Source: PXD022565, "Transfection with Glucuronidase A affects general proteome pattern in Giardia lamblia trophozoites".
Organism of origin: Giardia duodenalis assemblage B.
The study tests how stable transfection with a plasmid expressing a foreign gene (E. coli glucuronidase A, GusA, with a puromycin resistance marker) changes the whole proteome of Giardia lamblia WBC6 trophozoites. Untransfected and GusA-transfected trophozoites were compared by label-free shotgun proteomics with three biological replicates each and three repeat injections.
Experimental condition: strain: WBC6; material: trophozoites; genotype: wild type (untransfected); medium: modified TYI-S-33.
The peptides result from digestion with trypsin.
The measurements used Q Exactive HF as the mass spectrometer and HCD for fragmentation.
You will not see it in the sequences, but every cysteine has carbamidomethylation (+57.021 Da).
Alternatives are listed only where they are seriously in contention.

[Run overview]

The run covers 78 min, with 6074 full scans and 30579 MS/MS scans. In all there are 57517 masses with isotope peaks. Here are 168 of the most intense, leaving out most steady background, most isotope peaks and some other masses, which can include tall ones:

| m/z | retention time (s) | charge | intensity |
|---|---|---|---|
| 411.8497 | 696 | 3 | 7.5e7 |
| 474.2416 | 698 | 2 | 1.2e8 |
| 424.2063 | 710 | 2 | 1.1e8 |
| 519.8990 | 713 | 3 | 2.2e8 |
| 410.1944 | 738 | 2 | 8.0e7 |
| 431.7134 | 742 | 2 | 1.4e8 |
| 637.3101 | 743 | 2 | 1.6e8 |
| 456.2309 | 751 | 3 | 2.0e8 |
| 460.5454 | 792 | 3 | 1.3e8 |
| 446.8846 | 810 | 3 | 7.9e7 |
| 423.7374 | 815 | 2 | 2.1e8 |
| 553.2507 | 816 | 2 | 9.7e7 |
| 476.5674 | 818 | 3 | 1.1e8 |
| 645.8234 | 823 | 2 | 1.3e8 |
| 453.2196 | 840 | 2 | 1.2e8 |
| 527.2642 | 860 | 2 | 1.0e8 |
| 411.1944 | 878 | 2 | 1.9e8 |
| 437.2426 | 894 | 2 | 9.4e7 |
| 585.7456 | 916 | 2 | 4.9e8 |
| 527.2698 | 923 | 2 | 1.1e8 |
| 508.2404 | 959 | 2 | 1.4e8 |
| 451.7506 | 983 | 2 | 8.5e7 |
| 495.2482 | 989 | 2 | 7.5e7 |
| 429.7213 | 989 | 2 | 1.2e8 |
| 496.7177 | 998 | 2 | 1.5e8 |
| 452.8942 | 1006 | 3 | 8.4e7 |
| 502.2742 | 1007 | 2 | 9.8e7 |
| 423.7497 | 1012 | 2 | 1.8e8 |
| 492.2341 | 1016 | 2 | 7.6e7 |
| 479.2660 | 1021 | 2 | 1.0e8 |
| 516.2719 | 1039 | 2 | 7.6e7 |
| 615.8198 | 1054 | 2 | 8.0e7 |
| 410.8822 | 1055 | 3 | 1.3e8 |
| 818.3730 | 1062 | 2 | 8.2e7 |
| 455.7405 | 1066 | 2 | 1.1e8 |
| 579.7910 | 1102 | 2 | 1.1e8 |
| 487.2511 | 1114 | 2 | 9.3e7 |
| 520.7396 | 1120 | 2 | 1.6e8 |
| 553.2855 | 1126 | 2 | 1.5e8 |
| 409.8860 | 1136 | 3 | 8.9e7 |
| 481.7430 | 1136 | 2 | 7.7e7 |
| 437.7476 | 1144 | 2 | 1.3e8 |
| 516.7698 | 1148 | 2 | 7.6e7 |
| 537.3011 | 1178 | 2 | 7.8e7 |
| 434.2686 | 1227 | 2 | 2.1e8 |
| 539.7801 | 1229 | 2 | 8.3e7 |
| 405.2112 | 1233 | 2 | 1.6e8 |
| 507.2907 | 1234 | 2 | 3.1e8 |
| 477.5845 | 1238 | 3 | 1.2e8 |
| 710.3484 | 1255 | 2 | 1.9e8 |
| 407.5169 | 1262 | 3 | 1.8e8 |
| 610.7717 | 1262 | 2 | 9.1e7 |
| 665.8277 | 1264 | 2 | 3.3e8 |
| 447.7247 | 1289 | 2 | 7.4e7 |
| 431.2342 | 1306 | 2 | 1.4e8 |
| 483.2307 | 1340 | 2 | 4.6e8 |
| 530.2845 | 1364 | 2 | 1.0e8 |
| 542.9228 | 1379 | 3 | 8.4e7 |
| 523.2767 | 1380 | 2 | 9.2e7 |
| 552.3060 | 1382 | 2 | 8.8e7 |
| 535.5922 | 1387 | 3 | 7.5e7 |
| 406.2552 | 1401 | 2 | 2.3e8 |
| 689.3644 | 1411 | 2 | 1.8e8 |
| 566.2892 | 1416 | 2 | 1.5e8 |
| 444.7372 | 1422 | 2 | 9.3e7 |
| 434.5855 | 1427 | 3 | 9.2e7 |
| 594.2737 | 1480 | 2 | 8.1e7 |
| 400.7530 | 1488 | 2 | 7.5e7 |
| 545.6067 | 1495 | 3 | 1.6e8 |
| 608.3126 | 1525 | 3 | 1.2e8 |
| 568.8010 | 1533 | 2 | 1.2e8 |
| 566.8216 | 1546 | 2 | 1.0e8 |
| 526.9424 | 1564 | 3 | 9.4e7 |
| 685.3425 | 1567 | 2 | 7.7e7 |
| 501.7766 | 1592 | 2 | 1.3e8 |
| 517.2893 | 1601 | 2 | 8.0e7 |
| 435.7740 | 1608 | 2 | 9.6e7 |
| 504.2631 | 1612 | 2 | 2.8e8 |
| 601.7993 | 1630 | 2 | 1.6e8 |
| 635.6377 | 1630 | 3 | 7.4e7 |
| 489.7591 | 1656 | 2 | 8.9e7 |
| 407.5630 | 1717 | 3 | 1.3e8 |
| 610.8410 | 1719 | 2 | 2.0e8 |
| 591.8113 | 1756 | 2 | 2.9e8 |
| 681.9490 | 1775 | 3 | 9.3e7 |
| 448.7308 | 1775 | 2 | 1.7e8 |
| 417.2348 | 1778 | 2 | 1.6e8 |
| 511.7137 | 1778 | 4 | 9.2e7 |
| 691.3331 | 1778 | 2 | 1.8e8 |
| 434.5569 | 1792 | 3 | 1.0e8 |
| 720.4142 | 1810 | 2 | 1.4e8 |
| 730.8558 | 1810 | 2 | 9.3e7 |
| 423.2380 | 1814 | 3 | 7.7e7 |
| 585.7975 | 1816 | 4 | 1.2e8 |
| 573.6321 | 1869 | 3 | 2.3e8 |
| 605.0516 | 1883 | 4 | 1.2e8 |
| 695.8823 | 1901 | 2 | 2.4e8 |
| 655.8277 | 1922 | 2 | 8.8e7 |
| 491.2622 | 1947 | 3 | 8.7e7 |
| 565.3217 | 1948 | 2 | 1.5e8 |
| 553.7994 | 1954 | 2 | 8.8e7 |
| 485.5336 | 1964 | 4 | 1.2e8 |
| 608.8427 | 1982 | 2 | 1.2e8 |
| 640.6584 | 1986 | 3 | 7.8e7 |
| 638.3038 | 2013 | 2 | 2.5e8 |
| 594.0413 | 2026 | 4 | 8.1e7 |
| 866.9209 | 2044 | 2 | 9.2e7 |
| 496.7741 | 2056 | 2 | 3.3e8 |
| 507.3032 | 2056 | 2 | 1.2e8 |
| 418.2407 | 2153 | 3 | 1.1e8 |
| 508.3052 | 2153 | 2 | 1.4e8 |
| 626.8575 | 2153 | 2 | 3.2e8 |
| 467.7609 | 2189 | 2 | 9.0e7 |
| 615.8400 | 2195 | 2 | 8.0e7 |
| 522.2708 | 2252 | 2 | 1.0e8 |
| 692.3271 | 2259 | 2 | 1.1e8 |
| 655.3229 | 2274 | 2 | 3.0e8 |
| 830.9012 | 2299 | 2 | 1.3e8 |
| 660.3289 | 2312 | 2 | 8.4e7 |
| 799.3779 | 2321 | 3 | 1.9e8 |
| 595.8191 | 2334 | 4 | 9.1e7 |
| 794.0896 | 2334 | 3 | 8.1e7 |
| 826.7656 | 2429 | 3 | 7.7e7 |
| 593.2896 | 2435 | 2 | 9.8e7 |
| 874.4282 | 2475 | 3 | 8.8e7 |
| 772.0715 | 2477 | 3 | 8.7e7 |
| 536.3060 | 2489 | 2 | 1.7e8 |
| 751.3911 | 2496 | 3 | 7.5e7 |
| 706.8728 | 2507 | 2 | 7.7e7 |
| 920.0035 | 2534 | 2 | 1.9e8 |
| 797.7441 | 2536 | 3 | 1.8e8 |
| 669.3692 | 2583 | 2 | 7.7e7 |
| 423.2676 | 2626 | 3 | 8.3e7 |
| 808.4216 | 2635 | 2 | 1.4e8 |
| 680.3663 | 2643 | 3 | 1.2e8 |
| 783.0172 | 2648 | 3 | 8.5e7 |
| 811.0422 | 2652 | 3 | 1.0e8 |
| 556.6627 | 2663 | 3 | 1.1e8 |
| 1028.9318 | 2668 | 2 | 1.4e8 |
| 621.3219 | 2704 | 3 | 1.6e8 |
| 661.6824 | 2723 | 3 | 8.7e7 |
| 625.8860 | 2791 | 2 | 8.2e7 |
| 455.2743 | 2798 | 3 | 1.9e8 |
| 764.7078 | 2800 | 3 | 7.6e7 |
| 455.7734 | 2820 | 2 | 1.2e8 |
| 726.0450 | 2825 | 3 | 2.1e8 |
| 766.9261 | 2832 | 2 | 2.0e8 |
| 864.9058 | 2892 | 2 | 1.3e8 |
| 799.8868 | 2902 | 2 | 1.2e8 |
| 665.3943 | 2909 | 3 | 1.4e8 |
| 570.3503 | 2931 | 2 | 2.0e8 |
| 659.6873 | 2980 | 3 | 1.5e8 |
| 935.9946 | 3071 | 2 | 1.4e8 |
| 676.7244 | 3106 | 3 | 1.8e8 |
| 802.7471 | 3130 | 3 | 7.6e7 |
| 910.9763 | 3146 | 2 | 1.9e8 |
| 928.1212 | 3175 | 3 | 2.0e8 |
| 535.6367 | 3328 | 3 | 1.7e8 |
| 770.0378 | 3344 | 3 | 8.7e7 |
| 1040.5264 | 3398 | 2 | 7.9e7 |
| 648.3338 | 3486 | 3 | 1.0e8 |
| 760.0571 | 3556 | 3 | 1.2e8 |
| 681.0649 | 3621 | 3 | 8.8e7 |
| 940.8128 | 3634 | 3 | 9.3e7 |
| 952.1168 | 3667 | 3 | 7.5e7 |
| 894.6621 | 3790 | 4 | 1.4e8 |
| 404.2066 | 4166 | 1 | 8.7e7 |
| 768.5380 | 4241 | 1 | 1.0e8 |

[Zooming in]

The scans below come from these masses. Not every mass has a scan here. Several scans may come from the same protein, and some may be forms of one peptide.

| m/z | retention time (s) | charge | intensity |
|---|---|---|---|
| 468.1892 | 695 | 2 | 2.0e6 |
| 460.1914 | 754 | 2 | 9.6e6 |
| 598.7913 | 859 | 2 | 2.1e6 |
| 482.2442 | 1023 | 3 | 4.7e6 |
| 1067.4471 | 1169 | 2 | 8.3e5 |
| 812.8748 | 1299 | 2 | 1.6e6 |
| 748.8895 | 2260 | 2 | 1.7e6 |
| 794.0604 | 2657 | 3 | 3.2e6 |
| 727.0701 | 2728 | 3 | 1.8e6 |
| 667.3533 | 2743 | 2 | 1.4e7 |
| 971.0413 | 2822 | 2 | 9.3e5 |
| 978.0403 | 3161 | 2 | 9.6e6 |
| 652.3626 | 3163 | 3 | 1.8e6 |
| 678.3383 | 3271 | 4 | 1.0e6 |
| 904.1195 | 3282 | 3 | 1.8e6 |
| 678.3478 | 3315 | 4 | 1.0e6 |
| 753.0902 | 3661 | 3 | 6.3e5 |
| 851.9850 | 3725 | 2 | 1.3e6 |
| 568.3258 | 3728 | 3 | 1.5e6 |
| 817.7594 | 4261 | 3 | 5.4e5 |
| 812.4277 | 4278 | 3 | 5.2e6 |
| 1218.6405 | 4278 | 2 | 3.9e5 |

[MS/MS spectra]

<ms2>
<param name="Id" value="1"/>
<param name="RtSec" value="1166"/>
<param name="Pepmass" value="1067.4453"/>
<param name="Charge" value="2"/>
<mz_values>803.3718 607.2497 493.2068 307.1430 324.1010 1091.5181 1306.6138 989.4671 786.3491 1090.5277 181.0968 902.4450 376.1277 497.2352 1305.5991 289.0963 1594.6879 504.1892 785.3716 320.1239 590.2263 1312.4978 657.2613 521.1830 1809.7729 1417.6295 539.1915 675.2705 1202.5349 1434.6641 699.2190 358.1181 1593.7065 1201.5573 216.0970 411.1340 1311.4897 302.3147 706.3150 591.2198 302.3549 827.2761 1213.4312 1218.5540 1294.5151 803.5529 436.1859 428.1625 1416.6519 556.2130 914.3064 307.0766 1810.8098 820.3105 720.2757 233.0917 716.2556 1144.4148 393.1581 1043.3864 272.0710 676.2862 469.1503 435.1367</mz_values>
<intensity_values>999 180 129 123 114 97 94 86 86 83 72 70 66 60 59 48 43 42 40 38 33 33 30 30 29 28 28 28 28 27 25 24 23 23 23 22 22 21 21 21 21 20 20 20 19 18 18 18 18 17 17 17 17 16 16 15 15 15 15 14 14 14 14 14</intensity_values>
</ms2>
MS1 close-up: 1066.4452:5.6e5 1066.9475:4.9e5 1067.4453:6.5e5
Annotated peaks: 803.3718: y7, 607.2497: y5, 493.2068: y4, 307.1430: y2, 324.1010: b2, 1306.6138: y12, 989.4671: y9, 786.3491: y7-17, 1090.5277: y10, 902.4450: y8, 376.1277: int CSQ, 497.2352: int PVNGE, 289.0963: int QC, 1594.6879: y14, 504.1892: int SQCQ, 785.3716: y7-18, 590.2263: y5-17, 1312.4978: b11-18, 657.2613: int PVNGEC, 521.1830: b4-18, 1809.7729: y16, 1417.6295: y13-17, 539.1915: b4, 1202.5349: y11-17, 1434.6641: y13, 699.2190: b5, 358.1181: int CSQ-18, 1201.5573: y11-18, 216.0970: int SQ, 411.1340: b3, 706.3150: y6, 827.2761: b6, 1213.4312: b10-18, 436.1859: y3, 1416.6519: y13-18, 914.3064: b7, 1144.4148: b9
ID: YCSQCQSQ[Deamidated]TSVPVNGECK selected as M+1
Certainty: highly likely, 90%

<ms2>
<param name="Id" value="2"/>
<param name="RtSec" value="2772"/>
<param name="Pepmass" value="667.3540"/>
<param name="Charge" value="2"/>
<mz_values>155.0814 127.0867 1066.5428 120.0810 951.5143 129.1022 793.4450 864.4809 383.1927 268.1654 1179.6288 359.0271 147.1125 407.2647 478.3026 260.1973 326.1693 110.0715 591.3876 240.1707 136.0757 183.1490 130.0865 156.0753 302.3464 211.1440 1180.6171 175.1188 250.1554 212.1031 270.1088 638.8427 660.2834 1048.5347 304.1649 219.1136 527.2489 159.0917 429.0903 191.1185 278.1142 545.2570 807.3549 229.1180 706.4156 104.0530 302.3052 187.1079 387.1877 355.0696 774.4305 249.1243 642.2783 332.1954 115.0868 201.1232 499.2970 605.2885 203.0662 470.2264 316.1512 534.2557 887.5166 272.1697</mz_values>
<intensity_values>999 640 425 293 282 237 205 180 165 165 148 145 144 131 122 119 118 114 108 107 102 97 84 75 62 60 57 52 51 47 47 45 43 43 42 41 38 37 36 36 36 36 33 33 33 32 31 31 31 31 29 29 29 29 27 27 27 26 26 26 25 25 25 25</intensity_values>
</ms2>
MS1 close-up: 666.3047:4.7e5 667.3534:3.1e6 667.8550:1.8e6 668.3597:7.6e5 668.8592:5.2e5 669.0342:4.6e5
Annotated peaks: 155.0814: b2, 127.0867: a2, 1066.5428: y10, 120.0810: imm(F), 951.5143: y9, 129.1022: y1-18, 793.4450: y7, 864.4809: y8, 383.1927: b4, 268.1654: b3, 1179.6288: y11, 147.1125: y1, 407.2647: y3, 478.3026: y4, 260.1973: y2, 326.1693: int PLD, 591.3876: y5, 240.1707: a3, 183.1490: int PL-28, 130.0865: y1-17, 211.1440: int PL, 250.1554: b3-18, 638.8427: y12(2+), 1048.5347: y10-18, 219.1136: int AF, 191.1185: int AF-28, 229.1180: int LD, 706.4156: y6, 387.1877: int LDSA, 332.1954: int LAF, 201.1232: int LD-28, 203.0662: int DS, 470.2264: b5, 316.1512: int LDS
ID: GPLDSASDLAFLK
Certainty: almost certain, 99%
From: Inosine-uridine nucleoside N-ribohydrolase (QR46_3645, A0A132NQQ3)

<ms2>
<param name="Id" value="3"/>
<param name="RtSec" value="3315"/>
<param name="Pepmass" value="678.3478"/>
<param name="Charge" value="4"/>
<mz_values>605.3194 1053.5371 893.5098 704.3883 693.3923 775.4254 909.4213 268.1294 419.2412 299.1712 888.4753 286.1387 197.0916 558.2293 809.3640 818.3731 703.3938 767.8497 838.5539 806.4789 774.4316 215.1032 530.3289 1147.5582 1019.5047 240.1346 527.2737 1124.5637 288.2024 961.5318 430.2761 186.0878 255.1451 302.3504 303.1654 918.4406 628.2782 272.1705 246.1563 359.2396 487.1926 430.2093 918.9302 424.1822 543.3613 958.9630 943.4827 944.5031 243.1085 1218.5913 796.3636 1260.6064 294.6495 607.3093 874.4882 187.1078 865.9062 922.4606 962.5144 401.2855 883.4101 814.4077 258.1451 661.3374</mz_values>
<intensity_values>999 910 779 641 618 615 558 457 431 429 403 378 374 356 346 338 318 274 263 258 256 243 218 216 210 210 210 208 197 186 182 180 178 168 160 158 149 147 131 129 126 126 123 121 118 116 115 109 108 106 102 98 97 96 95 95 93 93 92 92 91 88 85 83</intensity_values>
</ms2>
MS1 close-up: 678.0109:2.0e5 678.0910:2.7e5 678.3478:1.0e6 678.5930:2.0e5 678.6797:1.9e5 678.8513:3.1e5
Annotated peaks: 605.3194: y4, 704.3883: y5, 775.4254: y6, 909.4213: b17-18(2+), 419.2412: y3, 558.2293: b5, 809.3640: b15-18(2+), 818.3731: b15(2+), 767.8497: b14(2+), 240.1346: int SVA-18, 961.5318: y8, 255.1451: y2-17, 303.1654: y4(2+), 918.4406: b17(2+), 272.1705: y2, 487.1926: b4, 958.9630: b18-18(2+), 944.5031: y8-17, 294.6495: y4-17(2+), 874.4882: y7, 865.9062: b16-18(2+), 258.1451: int SVA
ID: DFSHAPLDITHANDTISVAVWFPR selected as M+1
Certainty: highly likely, 90%

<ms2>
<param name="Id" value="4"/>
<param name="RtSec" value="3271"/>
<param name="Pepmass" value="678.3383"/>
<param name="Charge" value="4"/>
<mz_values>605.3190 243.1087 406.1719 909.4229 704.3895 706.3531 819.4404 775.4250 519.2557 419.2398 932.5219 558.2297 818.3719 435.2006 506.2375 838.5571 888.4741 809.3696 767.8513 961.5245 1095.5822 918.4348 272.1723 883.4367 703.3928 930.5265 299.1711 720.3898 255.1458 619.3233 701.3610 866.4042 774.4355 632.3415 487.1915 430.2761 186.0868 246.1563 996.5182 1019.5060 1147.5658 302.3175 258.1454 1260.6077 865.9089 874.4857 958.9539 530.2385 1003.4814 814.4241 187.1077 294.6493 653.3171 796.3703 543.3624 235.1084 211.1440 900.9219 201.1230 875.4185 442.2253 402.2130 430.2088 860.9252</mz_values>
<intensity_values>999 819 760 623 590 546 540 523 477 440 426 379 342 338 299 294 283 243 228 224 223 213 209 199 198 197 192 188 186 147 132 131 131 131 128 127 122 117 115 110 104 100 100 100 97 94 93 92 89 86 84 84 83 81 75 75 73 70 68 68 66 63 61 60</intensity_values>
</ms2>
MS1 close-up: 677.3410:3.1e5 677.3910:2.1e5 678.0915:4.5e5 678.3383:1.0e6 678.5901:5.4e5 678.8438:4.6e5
Annotated peaks: 605.3190: y4, 909.4229: b17-18(2+), 704.3895: y5, 775.4250: y6, 419.2398: y3, 558.2297: b5, 818.3719: b15(2+), 809.3696: b15-18(2+), 767.8513: b14(2+), 961.5245: y8, 918.4348: b17(2+), 272.1723: y2, 255.1458: y2-17, 866.4042: b16-17(2+), 487.1915: b4, 186.0868: int AN, 1019.5060: y18-17(2+), 258.1454: int SVA, 865.9089: b16-18(2+), 874.4857: y7, 958.9539: b18-18(2+), 530.2385: a5, 1003.4814: b19(2+), 187.1077: int SV, 294.6493: y4-17(2+), 653.3171: b12(2+), 235.1084: a2, 211.1440: int PL, 201.1230: int IS, 402.2130: y3-17
ID: DFSHAPLDITHANDTISVAVWFPR selected as M+1
Certainty: almost certain, 99%

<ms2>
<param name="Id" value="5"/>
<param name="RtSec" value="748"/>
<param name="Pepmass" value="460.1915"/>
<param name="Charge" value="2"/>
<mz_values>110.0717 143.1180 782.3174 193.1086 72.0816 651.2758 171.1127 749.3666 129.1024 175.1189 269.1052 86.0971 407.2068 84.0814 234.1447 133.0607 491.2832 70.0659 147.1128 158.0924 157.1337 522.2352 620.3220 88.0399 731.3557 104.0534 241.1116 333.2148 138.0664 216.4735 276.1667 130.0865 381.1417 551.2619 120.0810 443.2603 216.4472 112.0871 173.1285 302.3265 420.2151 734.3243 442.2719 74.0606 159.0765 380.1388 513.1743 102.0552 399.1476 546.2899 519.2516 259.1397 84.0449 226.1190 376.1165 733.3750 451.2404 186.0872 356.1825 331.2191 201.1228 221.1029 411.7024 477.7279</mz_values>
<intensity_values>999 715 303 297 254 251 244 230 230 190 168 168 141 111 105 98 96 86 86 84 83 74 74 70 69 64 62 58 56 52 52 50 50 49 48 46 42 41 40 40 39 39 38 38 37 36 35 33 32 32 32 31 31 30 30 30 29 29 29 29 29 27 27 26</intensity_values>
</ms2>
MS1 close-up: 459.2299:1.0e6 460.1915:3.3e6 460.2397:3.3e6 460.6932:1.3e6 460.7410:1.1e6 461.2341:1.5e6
Annotated peaks: 110.0717: imm(H), 782.3174: y6, 651.2758: y5, 175.1189: y1, 269.1052: b2, 407.2068: y3, 158.0924: y1-17, 522.2352: y4, 88.0399: imm(D), 104.0534: imm(M), 241.1116: a2, 276.1667: y2, 112.0871: imm(R-17), 74.0606: imm(T), 380.1388: b3-18, 513.1743: b4, 102.0552: imm(E), 259.1397: y2-17, 84.0449: imm(E-18), 376.1165: int MED
ID: HMEDMTR
Certainty: almost certain, 99%
From: Inosine-uridine nucleoside N-ribohydrolase (QR46_3645, A0A132NQQ3)
Probably co-isolated: AVEEGTVSK (2+, m/z 460.24): 147.1128: y1, 171.1127: b2, 234.1447: y2, 333.2148: y3, 491.2832: y5, 620.3220: y6, 749.3666: y7

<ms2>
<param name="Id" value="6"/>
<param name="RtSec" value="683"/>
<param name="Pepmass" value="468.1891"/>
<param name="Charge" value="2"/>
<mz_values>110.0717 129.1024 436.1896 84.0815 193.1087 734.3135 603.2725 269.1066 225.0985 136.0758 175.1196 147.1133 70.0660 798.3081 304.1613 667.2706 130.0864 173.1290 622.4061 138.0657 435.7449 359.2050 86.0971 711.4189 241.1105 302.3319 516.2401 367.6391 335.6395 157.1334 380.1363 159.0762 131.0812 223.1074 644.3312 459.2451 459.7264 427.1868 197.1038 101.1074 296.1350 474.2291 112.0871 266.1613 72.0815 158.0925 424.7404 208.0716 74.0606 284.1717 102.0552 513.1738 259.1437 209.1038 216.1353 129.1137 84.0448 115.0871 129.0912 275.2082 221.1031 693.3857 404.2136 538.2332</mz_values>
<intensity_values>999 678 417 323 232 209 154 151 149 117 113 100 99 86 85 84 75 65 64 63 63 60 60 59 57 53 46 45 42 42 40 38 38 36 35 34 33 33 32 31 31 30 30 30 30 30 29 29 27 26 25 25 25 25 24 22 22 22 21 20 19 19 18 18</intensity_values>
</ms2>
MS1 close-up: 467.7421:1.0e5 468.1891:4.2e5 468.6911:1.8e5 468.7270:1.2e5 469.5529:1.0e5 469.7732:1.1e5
Relative to scan 5, this peptide measures about 16.00 Da heavier. Recurring here: scan 5's b2, b4 and y1. Shifted by that mass: that scan's y4 to 538.2332, y5 to 667.2706, y6 to 798.3081.
Annotated peaks: 110.0717: imm(H), 436.1896: parent-64(2+), 734.3135: y6-64, 603.2725: y5-64, 269.1066: b2, 175.1196: y1, 798.3081: y6, 667.2706: y5, 359.2050: y3-64, 241.1105: a2, 380.1363: b3-18, 474.2291: y4-64, 112.0871: imm(R-17), 158.0925: y1-17, 74.0606: imm(T), 102.0552: imm(E), 513.1738: b4, 259.1437: y2-17, 129.1137: imm(R), 84.0448: imm(E-18), 538.2332: y4
ID: HMEDM[Oxidation]TR
Certainty: almost certain, 99%
From: Inosine-uridine nucleoside N-ribohydrolase (QR46_3645, A0A132NQQ3)

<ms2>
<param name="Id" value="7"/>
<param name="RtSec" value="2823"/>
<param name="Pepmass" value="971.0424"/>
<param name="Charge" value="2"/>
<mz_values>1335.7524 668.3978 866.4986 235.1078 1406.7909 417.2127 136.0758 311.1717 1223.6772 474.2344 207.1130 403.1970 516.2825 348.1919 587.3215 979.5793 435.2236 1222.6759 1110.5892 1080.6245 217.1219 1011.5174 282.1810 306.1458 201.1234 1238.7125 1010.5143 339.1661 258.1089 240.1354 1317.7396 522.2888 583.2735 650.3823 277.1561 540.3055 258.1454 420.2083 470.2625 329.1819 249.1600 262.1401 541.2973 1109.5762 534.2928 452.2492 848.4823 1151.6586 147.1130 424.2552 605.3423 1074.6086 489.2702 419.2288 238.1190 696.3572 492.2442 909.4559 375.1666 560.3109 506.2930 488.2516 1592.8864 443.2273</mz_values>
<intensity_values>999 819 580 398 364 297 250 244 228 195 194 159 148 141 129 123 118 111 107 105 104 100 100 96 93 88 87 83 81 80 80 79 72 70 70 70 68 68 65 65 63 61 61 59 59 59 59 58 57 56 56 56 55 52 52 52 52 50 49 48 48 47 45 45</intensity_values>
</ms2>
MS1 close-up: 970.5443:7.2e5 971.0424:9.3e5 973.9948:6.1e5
Annotated peaks: 1335.7524: y13, 668.3978: y6, 866.4986: y8, 235.1078: b2, 1406.7909: y14, 417.2127: b4-18, 136.0758: imm(Y), 207.1130: a2, 516.2825: b5-18, 348.1919: b3, 587.3215: b6-18, 979.5793: y9, 435.2236: b4, 1080.6245: y10, 201.1234: int LS, 240.1354: int SVA-18, 1317.7396: y13-18, 522.2888: int PPLVD, 650.3823: y6-18, 277.1561: int YL, 258.1454: int SVA, 470.2625: int PSATL, 249.1600: int YL-28, 262.1401: y2, 534.2928: b5, 848.4823: y8-18, 1151.6586: y11, 147.1130: y1, 1592.8864: y16
ID: AYLSVAPSATLPTPPLVDK selected as M+1
Certainty: almost certain, 99%

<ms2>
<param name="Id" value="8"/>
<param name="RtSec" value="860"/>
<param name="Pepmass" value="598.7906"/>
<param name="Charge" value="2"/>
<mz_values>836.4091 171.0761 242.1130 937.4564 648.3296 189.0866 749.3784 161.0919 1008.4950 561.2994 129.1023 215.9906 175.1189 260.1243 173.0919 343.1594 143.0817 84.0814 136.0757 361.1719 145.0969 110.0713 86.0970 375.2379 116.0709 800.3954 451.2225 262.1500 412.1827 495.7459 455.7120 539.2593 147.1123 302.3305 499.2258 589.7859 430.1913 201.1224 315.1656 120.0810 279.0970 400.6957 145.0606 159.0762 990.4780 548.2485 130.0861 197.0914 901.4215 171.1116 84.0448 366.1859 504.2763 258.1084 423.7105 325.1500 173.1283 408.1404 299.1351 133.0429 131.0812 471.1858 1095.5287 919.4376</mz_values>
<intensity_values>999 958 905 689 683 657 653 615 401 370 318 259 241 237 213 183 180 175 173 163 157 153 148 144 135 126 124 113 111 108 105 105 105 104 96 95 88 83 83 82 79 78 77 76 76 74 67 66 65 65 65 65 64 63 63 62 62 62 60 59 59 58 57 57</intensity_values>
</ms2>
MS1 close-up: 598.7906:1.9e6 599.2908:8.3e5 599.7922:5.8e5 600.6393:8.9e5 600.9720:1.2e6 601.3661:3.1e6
Annotated peaks: 836.4091: y8, 171.0761: b2-18, 242.1130: b3-18, 937.4564: y9, 648.3296: y6, 189.0866: b2, 749.3784: y7, 161.0919: a2, 1008.4950: y10, 561.2994: y5, 175.1189: y1, 260.1243: b3, 173.0919: int AT, 343.1594: b4-18, 361.1719: b4, 145.0969: int AT-28, 86.0970: imm(L/I), 375.2379: y3, 262.1500: y2, 495.7459: y10-18(2+), 539.2593: y11-18(2+), 589.7859: parent-18(2+), 430.1913: b5-18, 201.1224: int LS, 145.0606: int SG, 159.0762: int SA, 990.4780: y10-18, 84.0448: imm(E-18), 366.1859: y7-18(2+), 504.2763: y4, 173.1283: int LS-28, 131.0812: int SA-28, 1095.5287: y11
ID: TSATSTSGELSR
Certainty: almost certain, 99%

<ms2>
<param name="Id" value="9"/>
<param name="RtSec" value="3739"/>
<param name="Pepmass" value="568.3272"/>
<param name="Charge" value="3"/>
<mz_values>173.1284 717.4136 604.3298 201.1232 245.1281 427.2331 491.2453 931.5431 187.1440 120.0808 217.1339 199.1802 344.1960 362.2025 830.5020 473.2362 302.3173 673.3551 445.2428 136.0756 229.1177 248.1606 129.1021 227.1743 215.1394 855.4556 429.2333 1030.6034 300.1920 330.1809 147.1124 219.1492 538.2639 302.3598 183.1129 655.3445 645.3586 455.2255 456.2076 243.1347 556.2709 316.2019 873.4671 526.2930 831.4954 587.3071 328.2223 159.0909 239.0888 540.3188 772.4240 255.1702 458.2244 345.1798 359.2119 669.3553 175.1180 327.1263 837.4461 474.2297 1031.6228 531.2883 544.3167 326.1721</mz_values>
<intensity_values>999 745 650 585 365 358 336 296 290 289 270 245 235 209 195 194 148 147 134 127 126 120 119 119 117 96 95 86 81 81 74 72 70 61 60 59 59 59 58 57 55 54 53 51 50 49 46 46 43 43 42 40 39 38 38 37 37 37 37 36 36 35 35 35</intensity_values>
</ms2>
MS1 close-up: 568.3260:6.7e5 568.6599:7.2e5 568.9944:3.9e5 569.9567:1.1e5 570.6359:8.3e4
Annotated peaks: 173.1284: a2, 717.4136: y6, 604.3298: y5, 201.1232: b2, 245.1281: int PF, 491.2453: y4, 931.5431: y8, 187.1440: int TI-28, 120.0808: imm(F), 217.1339: int PF-28, 199.1802: int II-28, 344.1960: y3-18, 362.2025: y3, 830.5020: y7, 473.2362: y4-18, 673.3551: b6, 445.2428: int PFVT, 229.1177: int VE, 248.1606: y2, 129.1021: y1-18, 227.1743: int II, 215.1394: int TI, 855.4556: b8-18, 429.2333: b4, 1030.6034: y9, 300.1920: b3, 147.1124: y1, 183.1129: b2-18, 655.3445: b6-18, 645.3586: a6, 243.1347: int IE, 873.4671: b8, 526.2930: b5, 587.3071: y5-17, 328.2223: int TII, 772.4240: b7, 458.2244: int IENT, 345.1798: y3-17, 359.2119: y6(2+), 326.1721: int VEP
ID: SLVEPFVTIIIENTK
Certainty: almost certain, 99%

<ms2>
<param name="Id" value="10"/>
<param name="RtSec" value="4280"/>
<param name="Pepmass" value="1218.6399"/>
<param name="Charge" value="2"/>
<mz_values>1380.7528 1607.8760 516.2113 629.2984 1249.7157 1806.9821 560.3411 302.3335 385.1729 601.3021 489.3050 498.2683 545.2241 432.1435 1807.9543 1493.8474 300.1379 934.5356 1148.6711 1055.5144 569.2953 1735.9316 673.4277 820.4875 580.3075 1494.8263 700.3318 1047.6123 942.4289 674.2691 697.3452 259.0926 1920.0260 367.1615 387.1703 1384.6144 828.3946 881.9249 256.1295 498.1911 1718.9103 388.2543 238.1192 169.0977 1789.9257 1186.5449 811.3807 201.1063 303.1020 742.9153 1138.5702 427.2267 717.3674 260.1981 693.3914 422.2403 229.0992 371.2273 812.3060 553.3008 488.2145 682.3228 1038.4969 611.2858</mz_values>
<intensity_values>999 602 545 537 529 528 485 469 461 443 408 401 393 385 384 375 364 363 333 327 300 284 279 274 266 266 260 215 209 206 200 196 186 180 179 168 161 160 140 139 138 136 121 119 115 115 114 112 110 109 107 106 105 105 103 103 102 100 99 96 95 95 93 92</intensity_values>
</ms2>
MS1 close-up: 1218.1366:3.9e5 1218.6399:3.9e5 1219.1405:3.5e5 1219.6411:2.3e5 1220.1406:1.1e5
Annotated peaks: 1380.7528: y12, 1607.8760: y14, 516.2113: b5, 629.2984: b6, 1249.7157: y11, 1806.9821: y16, 560.3411: y5, 385.1729: int PASE, 601.3021: a6, 489.3050: y4, 1493.8474: y13, 300.1379: b3, 934.5356: y8, 1148.6711: y10, 1055.5144: b10, 569.2953: int PASEIA, 1735.9316: y15, 673.4277: y6, 820.4875: y7, 700.3318: b7, 1047.6123: y9, 942.4289: b9, 1920.0260: y17, 387.1703: b4, 828.3946: b8, 256.1295: int PAS, 1718.9103: y15-17, 388.2543: y3, 238.1192: int PAS-18, 169.0977: int PA, 1789.9257: y16-17, 1186.5449: b11, 811.3807: b8-17, 201.1063: a2, 427.2267: int IAQN, 260.1981: y2, 229.0992: b2, 371.2273: y3-17, 488.2145: a5, 682.3228: b7-18, 1038.4969: b10-17, 611.2858: b6-18
ID: MPASEIAQNIMTTLNFLATQLK selected as M+1
Certainty: almost certain, 99%

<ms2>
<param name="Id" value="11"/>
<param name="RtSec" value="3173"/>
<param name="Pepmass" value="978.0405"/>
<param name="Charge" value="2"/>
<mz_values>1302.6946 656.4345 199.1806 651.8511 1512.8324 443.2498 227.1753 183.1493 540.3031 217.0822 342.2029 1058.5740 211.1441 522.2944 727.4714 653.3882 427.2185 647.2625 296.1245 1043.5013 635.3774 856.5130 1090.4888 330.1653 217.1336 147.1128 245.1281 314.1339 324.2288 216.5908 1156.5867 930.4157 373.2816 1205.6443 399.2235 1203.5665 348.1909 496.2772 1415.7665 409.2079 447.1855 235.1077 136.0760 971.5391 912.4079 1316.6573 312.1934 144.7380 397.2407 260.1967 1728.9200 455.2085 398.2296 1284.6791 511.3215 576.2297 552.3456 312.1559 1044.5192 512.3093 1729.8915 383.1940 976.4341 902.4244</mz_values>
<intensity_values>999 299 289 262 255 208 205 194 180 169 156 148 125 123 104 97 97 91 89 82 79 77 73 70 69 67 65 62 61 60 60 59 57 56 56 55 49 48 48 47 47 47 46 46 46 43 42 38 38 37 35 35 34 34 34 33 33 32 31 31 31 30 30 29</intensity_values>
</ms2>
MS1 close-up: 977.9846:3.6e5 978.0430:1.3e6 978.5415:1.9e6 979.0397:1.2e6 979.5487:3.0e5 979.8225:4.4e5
Annotated peaks: 1302.6946: y12, 656.4345: y6, 199.1806: a2, 651.8511: y12(2+), 1512.8324: y14, 443.2498: b4, 227.1753: b2, 183.1493: int PI-28, 540.3031: b5, 217.0822: int DT, 342.2029: b3, 1058.5740: y10, 211.1441: int PI, 522.2944: b5-18, 727.4714: y7, 653.3882: b6, 427.2185: int IDTP, 296.1245: int DTP-18, 635.3774: b6-18, 856.5130: y8, 330.1653: int IDT, 217.1336: int PF-28, 147.1128: y1, 245.1281: int PF, 314.1339: int DTP, 373.2816: y3, 1205.6443: y11, 1415.7665: y13, 447.1855: int PFSD, 235.1077: int FS, 971.5391: y9, 312.1934: int TPI, 260.1967: y2, 1728.9200: y16, 1284.6791: y12-18, 576.2297: int PFSDE, 312.1559: int IDT-18, 512.3093: a5
ID: IIDTPIPFSDEAPSVLIK
Certainty: almost certain, 99%
From: Inosine-uridine nucleoside N-ribohydrolase (QR46_3645, A0A132NQQ3)

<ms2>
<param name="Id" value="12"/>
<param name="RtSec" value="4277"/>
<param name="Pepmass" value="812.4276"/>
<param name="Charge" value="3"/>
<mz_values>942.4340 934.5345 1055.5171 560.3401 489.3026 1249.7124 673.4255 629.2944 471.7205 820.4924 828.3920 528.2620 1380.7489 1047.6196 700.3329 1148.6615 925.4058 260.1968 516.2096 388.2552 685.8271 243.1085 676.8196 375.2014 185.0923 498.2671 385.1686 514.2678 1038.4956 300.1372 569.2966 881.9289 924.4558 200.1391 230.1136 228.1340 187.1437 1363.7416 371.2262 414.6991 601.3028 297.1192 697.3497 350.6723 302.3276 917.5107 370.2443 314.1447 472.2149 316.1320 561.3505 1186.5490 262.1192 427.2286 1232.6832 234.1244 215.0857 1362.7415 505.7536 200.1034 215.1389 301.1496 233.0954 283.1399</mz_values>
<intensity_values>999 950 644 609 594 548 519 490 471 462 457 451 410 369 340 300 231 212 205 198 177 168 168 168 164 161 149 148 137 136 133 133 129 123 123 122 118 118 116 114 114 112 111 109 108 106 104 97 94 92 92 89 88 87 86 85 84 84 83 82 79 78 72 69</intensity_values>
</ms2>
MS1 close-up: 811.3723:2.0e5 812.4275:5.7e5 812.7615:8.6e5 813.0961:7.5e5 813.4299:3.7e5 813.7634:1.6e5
Annotated peaks: 942.4340: b9, 934.5345: y8, 1055.5171: b10, 560.3401: y5, 489.3026: y4, 1249.7124: y11, 673.4255: y6, 629.2944: b6, 820.4924: y7, 828.3920: b8, 1380.7489: y12, 1047.6196: y9, 700.3329: b7, 1148.6615: y10, 925.4058: b9-17, 260.1968: y2, 516.2096: b5, 388.2552: y3, 243.1085: int QN, 375.2014: int LNF, 385.1686: int PASE, 1038.4956: b10-17, 300.1372: b3, 569.2966: int PASEIA, 200.1391: int NI-28, 230.1136: int TQ, 228.1340: int NI, 187.1437: int TL-28, 1363.7416: y12-18 iso1, 371.2262: y3-17, 601.3028: a6, 917.5107: y8-17, 370.2443: y3-18, 314.1447: int AQN, 1186.5490: b11, 262.1192: int NF, 427.2286: int IAQN, 1232.6832: y11-17, 234.1244: int NF-28, 215.0857: int MT-18, 1362.7415: y12-18, 200.1034: int AQ, 215.1389: int TL, 301.1496: int ATQ, 233.0954: int MT, 283.1399: int ATQ-18
ID: MPASEIAQNIMTTLNFLATQLK
Certainty: highly likely, 90%
Other candidates: PMASEIAQNIMTTLNFLATQLK, less likely, 10%

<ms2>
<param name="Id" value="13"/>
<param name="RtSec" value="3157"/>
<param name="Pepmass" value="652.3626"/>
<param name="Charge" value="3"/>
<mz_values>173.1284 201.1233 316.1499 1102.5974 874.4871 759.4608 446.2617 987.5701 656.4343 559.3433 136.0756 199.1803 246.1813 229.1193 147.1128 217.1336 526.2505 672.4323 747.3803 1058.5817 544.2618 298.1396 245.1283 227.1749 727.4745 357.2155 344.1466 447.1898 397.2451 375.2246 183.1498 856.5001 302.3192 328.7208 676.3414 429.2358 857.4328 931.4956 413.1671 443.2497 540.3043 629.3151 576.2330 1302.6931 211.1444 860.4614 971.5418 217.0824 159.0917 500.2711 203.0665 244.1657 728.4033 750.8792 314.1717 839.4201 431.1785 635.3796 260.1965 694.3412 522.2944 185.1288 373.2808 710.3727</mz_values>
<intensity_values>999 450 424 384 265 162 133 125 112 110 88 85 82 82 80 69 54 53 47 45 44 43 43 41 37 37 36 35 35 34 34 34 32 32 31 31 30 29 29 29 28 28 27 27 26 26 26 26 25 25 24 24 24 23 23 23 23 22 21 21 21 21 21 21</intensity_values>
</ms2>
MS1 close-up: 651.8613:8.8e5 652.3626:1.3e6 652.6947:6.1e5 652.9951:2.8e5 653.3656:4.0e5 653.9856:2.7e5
Same neutral mass as scan 11, in a different charge state and at about the same time. Shared peaks include that scan's y1, y2, y3, y6, y7, y9, y10 and y12.
Annotated peaks: 656.4343: y6, 199.1803: a2, 147.1128: y1, 1058.5817: y10, 227.1749: b2, 727.4745: y7, 328.7208: y6(2+), 443.2497: b4, 540.3043: b5, 1302.6931: y12, 971.5418: y9, 635.3796: b6-18, 260.1965: y2, 522.2944: b5-18, 373.2808: y3
ID: IIDTPIPFSDEAPSVLIK
Certainty: highly likely, 90%
From: Inosine-uridine nucleoside N-ribohydrolase (QR46_3645, A0A132NQQ3)

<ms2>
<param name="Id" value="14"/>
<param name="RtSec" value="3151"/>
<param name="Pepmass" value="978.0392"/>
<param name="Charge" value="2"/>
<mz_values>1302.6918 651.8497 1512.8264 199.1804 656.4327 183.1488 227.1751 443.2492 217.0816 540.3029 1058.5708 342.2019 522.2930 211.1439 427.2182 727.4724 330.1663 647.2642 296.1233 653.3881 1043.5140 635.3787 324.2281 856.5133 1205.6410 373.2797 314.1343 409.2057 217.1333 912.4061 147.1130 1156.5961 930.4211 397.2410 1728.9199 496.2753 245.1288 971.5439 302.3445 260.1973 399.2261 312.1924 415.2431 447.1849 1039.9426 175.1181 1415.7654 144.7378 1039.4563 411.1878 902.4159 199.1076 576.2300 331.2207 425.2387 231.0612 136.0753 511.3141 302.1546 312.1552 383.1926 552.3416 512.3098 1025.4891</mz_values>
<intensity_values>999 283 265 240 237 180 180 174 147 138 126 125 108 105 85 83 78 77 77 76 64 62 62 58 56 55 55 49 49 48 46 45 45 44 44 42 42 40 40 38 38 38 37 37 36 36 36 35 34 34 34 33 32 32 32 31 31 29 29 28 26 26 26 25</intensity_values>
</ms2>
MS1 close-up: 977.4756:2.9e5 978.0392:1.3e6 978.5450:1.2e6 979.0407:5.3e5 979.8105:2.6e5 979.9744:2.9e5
The same neutral mass as scan 13, at another charge and at about the same time. The peaks in common include that scan's y1, y2, y3, y6, y7, y9, y10 and y12.
Annotated peaks: 1302.6918: y12, 651.8497: y12(2+), 1512.8264: y14, 199.1804: a2, 656.4327: y6, 183.1488: int PI-28, 227.1751: b2, 443.2492: b4, 217.0816: int DT, 540.3029: b5, 1058.5708: y10, 342.2019: b3, 522.2930: b5-18, 211.1439: int PI, 427.2182: int IDTP, 727.4724: y7, 330.1663: int IDT, 647.2642: int PFSDEA, 296.1233: int DTP-18, 653.3881: b6, 635.3787: b6-18, 856.5133: y8, 1205.6410: y11, 373.2797: y3, 314.1343: int DTP, 217.1333: int PF-28, 147.1130: y1, 397.2410: int PSVL, 245.1288: int PF, 971.5439: y9, 260.1973: y2, 312.1924: int TPI, 447.1849: int PFSD, 1415.7654: y13, 199.1076: int TP, 576.2300: int PFSDE, 425.2387: b4-18, 312.1552: int IDT-18, 512.3098: a5
ID: IIDTPIPFSDEAPSVLIK
Certainty: almost certain, 99%
From: Inosine-uridine nucleoside N-ribohydrolase (QR46_3645, A0A132NQQ3)

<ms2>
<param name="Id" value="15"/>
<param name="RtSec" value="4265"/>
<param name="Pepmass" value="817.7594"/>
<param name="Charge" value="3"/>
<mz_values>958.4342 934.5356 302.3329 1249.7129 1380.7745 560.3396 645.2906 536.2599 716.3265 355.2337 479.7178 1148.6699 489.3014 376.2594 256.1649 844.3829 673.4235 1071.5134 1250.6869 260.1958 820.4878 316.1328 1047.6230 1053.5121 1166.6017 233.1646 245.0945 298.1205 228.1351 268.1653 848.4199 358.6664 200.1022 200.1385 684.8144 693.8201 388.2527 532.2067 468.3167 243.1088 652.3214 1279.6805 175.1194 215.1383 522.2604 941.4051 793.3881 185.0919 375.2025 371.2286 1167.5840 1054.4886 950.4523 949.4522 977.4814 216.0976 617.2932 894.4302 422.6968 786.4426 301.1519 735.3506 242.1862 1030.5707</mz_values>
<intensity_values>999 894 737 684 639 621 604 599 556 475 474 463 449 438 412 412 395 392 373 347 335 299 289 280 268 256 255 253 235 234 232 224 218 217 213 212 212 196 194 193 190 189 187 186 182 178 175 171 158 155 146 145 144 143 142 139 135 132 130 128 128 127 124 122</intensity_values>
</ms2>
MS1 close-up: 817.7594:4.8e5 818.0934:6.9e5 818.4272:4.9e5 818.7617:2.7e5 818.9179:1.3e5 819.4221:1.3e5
Against scan 12, this peptide measures about 16.00 Da heavier. The peaks in common include scan 12's y5, y6, y7, y8, y9, y10, y11 and y12. Shifted by that mass: that scan's b3 to 316.1328, b5 to 532.2067, b6 to 645.2906, b7 to 716.3265, b8 to 844.3829.
Annotated peaks: 958.4342: b9, 934.5356: y8, 1249.7129: y11, 1380.7745: y12, 560.3396: y5, 645.2906: b6, 716.3265: b7, 1148.6699: y10, 489.3014: y4, 844.3829: b8, 673.4235: y6, 1071.5134: b10, 260.1958: y2, 820.4878: y7, 316.1328: b3, 1047.6230: y9, 1053.5121: b10-18, 245.0945: b2, 298.1205: b3-18, 228.1351: int NI, 200.1022: int AQ, 200.1385: int NI-28, 388.2527: y3, 532.2067: b5, 243.1088: int QN, 215.1383: int TL, 941.4051: b9-17, 375.2025: int LNF, 371.2286: y3-17, 1054.4886: b10-17, 617.2932: a6, 894.4302: b9-64, 301.1519: int ATQ, 242.1862: y2-18
ID: M[Oxidation]PASEIAQNIMTTLNFLATQLK
Certainty: highly likely, 95%

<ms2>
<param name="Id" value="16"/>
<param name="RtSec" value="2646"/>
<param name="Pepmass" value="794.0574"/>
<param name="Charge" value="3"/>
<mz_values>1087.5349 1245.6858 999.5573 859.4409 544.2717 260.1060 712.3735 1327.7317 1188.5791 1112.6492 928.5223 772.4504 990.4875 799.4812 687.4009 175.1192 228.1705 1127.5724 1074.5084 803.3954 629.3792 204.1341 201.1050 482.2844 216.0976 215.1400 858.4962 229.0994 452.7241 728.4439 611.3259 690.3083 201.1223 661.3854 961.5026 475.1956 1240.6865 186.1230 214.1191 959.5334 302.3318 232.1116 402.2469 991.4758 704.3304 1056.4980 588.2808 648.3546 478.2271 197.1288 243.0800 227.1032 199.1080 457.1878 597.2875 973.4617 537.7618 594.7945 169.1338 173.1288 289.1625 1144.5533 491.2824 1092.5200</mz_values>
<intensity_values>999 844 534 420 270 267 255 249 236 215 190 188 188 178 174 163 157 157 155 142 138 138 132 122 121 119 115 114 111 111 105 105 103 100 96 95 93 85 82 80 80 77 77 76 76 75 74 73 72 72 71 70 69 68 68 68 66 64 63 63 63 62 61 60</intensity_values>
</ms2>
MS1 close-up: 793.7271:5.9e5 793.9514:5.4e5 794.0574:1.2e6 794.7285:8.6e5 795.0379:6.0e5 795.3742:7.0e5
Annotated peaks: no assignments
ID: none found

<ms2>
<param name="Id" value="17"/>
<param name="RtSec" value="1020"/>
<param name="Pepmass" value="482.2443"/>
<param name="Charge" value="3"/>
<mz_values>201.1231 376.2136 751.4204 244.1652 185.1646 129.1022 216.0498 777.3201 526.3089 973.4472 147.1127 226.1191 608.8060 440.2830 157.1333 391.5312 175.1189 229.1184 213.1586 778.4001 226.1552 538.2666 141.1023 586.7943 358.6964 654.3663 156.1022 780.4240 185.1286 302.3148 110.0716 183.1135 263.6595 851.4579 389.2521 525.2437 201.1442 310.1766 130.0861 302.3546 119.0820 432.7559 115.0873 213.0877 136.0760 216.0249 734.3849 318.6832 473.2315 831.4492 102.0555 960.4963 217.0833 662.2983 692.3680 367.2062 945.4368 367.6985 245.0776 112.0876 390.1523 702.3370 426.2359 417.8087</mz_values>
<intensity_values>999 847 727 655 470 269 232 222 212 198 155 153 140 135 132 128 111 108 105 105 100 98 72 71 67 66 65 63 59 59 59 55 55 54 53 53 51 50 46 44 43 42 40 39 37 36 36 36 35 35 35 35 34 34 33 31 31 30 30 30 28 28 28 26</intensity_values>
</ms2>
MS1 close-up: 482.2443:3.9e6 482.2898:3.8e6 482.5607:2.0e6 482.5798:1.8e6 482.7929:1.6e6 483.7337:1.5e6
Annotated peaks: 201.1231: a2, 244.1652: y2, 129.1022: y1-18, 147.1127: y1, 608.8060: y12(2+), 440.2830: y4, 229.1184: b2, 226.1552: y2-18, 110.0716: imm(H), 130.0861: y1-17, 692.3680: y6, 390.1523: int HHD
ID: DIGSATAHHDPVPK
Certainty: more likely than not, 80%
Probably co-isolated: VIPQHLTR (2+, m/z 482.29): 175.1189: y1, 213.1586: b2, 389.2521: y3, 526.3089: y4, 654.3663: y5, 751.4204: y6

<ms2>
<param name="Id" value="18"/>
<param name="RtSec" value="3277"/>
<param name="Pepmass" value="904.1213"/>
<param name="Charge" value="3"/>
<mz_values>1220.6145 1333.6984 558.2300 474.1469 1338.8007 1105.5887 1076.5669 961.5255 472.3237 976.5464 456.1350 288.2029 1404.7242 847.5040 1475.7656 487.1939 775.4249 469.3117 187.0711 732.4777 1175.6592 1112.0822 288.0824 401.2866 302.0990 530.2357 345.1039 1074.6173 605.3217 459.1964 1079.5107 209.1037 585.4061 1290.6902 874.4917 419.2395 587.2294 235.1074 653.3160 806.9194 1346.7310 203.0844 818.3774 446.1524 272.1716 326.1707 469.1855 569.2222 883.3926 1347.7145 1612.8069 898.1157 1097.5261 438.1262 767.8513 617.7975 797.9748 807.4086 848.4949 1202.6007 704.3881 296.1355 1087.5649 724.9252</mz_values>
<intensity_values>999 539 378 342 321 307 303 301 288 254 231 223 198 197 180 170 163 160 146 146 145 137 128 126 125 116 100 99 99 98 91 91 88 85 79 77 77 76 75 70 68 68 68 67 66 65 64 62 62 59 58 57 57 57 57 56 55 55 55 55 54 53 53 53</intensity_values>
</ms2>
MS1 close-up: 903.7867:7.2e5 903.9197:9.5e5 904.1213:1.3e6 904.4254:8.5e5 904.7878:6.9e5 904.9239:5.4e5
Annotated peaks: 558.2300: b5, 1076.5669: y19(2+), 961.5255: y8, 1404.7242: y12, 1475.7656: y13, 487.1939: b4, 775.4249: y6, 1175.6592: y10, 1112.0822: y20(2+), 530.2357: a5, 1074.6173: y9, 605.3217: y4, 459.1964: a4, 1079.5107: b10-18, 1290.6902: y11, 874.4917: y7, 419.2395: y3, 235.1074: a2, 653.3160: b12(2+), 806.9194: y14(2+), 818.3774: b15(2+), 272.1716: y2, 326.1707: int PLD, 469.1855: b4-18, 883.3926: b8, 1612.8069: y14, 898.1157: parent-17(3+), 1097.5261: b10, 767.8513: b14(2+), 617.7975: b11(2+), 704.3881: y5, 296.1355: int SHA
ID: DFSHAPLDITHANDTISVAVWFPR selected as M+1
Certainty: almost certain, 99%

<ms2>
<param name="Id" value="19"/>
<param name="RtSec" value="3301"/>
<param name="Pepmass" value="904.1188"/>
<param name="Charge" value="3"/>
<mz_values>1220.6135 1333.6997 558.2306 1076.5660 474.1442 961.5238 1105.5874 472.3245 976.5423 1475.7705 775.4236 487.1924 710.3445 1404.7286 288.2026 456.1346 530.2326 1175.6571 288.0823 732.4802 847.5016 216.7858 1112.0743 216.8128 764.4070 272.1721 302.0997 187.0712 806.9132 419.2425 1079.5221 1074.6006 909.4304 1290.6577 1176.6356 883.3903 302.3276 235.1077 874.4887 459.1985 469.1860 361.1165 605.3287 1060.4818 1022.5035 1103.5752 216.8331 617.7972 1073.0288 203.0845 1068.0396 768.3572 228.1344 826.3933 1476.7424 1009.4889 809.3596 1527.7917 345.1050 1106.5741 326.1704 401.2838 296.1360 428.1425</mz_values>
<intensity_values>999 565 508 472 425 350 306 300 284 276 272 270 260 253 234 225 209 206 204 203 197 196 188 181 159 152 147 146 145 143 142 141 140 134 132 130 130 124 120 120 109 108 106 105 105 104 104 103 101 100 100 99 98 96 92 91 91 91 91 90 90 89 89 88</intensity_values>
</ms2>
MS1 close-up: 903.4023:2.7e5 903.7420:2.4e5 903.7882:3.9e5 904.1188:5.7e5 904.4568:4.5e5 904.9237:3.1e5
Annotated peaks: 558.2306: b5, 1076.5660: y19(2+), 961.5238: y8, 1475.7705: y13, 775.4236: y6, 487.1924: b4, 710.3445: b13(2+), 1404.7286: y12, 530.2326: a5, 1175.6571: y10, 1112.0743: y20(2+), 272.1721: y2, 806.9132: y14(2+), 419.2425: y3, 1079.5221: b10-18, 1074.6006: y9, 909.4304: b17-18(2+), 883.3903: b8, 235.1077: a2, 874.4887: y7, 459.1985: a4, 469.1860: b4-18, 605.3287: y4, 1103.5752: y20-17(2+), 617.7972: b11(2+), 1068.0396: y19-17(2+), 768.3572: b7, 809.3596: b15-18(2+), 326.1704: int PLD, 296.1360: int SHA
ID: DFSHAPLDITHANDTISVAVWFPR selected as M+1
Certainty: almost certain, 99%

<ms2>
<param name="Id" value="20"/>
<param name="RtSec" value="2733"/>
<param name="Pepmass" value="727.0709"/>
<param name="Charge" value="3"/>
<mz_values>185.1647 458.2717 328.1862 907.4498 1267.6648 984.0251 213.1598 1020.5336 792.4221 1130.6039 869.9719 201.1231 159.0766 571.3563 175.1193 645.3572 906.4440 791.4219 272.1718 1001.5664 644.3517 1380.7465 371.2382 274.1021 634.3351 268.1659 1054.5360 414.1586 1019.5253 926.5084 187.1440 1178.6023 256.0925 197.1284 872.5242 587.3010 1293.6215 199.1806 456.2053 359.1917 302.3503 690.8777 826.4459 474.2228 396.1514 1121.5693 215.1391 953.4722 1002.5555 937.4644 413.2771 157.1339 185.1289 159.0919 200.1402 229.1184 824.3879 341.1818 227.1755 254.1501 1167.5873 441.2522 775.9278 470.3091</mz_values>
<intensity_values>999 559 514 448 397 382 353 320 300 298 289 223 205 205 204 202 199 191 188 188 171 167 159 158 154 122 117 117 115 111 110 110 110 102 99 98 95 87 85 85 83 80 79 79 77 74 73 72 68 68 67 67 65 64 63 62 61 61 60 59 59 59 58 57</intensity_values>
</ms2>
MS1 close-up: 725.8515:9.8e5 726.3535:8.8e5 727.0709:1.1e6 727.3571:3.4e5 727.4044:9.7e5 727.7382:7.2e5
Annotated peaks: 185.1647: a2, 328.1862: b3, 1267.6648: y11, 984.0251: y18(2+), 213.1598: b2, 1130.6039: y10, 869.9719: y16(2+), 201.1231: int IS, 571.3563: y5, 175.1193: y1, 272.1718: y2, 1001.5664: y9, 1380.7465: y12, 371.2382: y3, 634.3351: y11(2+), 926.5084: y17(2+), 187.1440: int TI-28, 197.1284: int VP, 872.5242: y8, 199.1806: int II-28, 359.1917: int ISTG, 690.8777: y12(2+), 396.1514: int HEE, 215.1391: int TI, 413.2771: int ITVV, 229.1184: int DI, 227.1755: int II, 775.9278: y14(2+), 470.3091: y4
ID: LVDISTGIIHEESTITVVPR
Certainty: almost certain, 99%
Probably co-isolated: SADGTLDFWPSVR (2+, m/z 725.85): 159.0766: b2, 274.1021: b3, 458.2717: y4, 644.3517: y5, 791.4219: y6, 906.4440: y7, 1019.5253: y8

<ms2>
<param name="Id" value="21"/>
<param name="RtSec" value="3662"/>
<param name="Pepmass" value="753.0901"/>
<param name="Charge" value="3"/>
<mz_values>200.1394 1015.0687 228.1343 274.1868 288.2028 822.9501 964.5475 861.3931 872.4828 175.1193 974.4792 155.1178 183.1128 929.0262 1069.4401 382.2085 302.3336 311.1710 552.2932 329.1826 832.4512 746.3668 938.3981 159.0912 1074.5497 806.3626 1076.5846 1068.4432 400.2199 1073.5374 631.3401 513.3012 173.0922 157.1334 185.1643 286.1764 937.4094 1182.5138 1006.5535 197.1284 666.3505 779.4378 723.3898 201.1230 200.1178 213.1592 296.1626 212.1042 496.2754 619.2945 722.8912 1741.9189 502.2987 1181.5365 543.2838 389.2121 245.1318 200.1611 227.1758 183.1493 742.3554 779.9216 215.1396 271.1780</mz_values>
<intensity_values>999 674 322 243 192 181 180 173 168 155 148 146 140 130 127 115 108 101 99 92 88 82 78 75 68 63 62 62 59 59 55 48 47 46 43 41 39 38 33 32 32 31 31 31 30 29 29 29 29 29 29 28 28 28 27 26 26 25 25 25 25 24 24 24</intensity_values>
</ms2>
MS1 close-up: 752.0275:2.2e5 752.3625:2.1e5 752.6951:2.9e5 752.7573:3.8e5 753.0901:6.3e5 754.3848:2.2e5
Annotated peaks: 200.1394: a2, 1015.0687: y18(2+), 228.1343: b2, 288.2028: y2, 822.9501: y14(2+), 964.5475: y17(2+), 872.4828: y15(2+), 175.1193: y1, 183.1128: int SL-18, 929.0262: y16(2+), 382.2085: b4-18, 311.1710: b3-18, 552.2932: y9(2+), 329.1826: b3, 832.4512: y7, 400.2199: b4, 513.3012: b5, 173.0922: int TA, 185.1643: int LV-28, 286.1764: int ITA, 1006.5535: y18-17(2+), 197.1284: int IT-18, 666.3505: y11(2+), 779.4378: y13(2+), 723.3898: y12(2+) iso1, 201.1230: int SL, 213.1592: int LV, 496.2754: b5-17, 722.8912: y12(2+), 543.2838: y9-18(2+), 227.1758: int LL, 215.1396: int IT, 271.1780: y2-17
ID: NITALVSLLIDRDQTVSELR selected as M+1
Certainty: almost certain, 99%

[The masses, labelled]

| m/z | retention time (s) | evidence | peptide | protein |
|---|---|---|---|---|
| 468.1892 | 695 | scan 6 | HMEDM[Oxidation]TR | Inosine-uridine nucleoside N-ribohydrolase (A0A132NQQ3) |
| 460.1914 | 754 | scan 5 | HMEDMTR | Inosine-uridine nucleoside N-ribohydrolase (A0A132NQQ3) |
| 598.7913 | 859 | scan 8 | TSATSTSGELSR | - |
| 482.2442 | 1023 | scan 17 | DIGSATAHHDPVPK (uncertain) | - |
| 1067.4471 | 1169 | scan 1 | YCSQCQSQ[Deamidated]TSVPVNGECK selected as M+1 | - |
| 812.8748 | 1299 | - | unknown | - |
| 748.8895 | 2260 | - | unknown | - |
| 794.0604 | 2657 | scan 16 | unknown | - |
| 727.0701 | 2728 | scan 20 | LVDISTGIIHEESTITVVPR | - |
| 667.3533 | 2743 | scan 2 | GPLDSASDLAFLK | Inosine-uridine nucleoside N-ribohydrolase (A0A132NQQ3) |
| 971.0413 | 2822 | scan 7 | AYLSVAPSATLPTPPLVDK selected as M+1 | - |
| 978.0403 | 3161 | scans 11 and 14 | IIDTPIPFSDEAPSVLIK | Inosine-uridine nucleoside N-ribohydrolase (A0A132NQQ3) |
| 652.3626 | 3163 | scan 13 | IIDTPIPFSDEAPSVLIK | Inosine-uridine nucleoside N-ribohydrolase (A0A132NQQ3) |
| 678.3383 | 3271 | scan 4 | DFSHAPLDITHANDTISVAVWFPR selected as M+1 | - |
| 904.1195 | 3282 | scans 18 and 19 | DFSHAPLDITHANDTISVAVWFPR selected as M+1 | - |
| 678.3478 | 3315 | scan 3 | DFSHAPLDITHANDTISVAVWFPR selected as M+1 | - |
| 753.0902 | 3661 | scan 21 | NITALVSLLIDRDQTVSELR selected as M+1 | - |
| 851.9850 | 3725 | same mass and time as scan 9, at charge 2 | SLVEPFVTIIIENTK | - |
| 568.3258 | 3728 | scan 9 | SLVEPFVTIIIENTK | - |
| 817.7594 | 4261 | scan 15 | M[Oxidation]PASEIAQNIMTTLNFLATQLK | - |
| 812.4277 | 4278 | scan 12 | MPASEIAQNIMTTLNFLATQLK | - |
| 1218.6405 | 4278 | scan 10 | MPASEIAQNIMTTLNFLATQLK selected as M+1 | - |

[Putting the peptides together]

- Scans 2, 5, 6, 11, 13 and 14: 3 peptides of Inosine-uridine nucleoside N-ribohydrolase (QR46_3645, A0A132NQQ3). These scans cover residues 74-86, 122-139 and 282-288 of its 364 residues.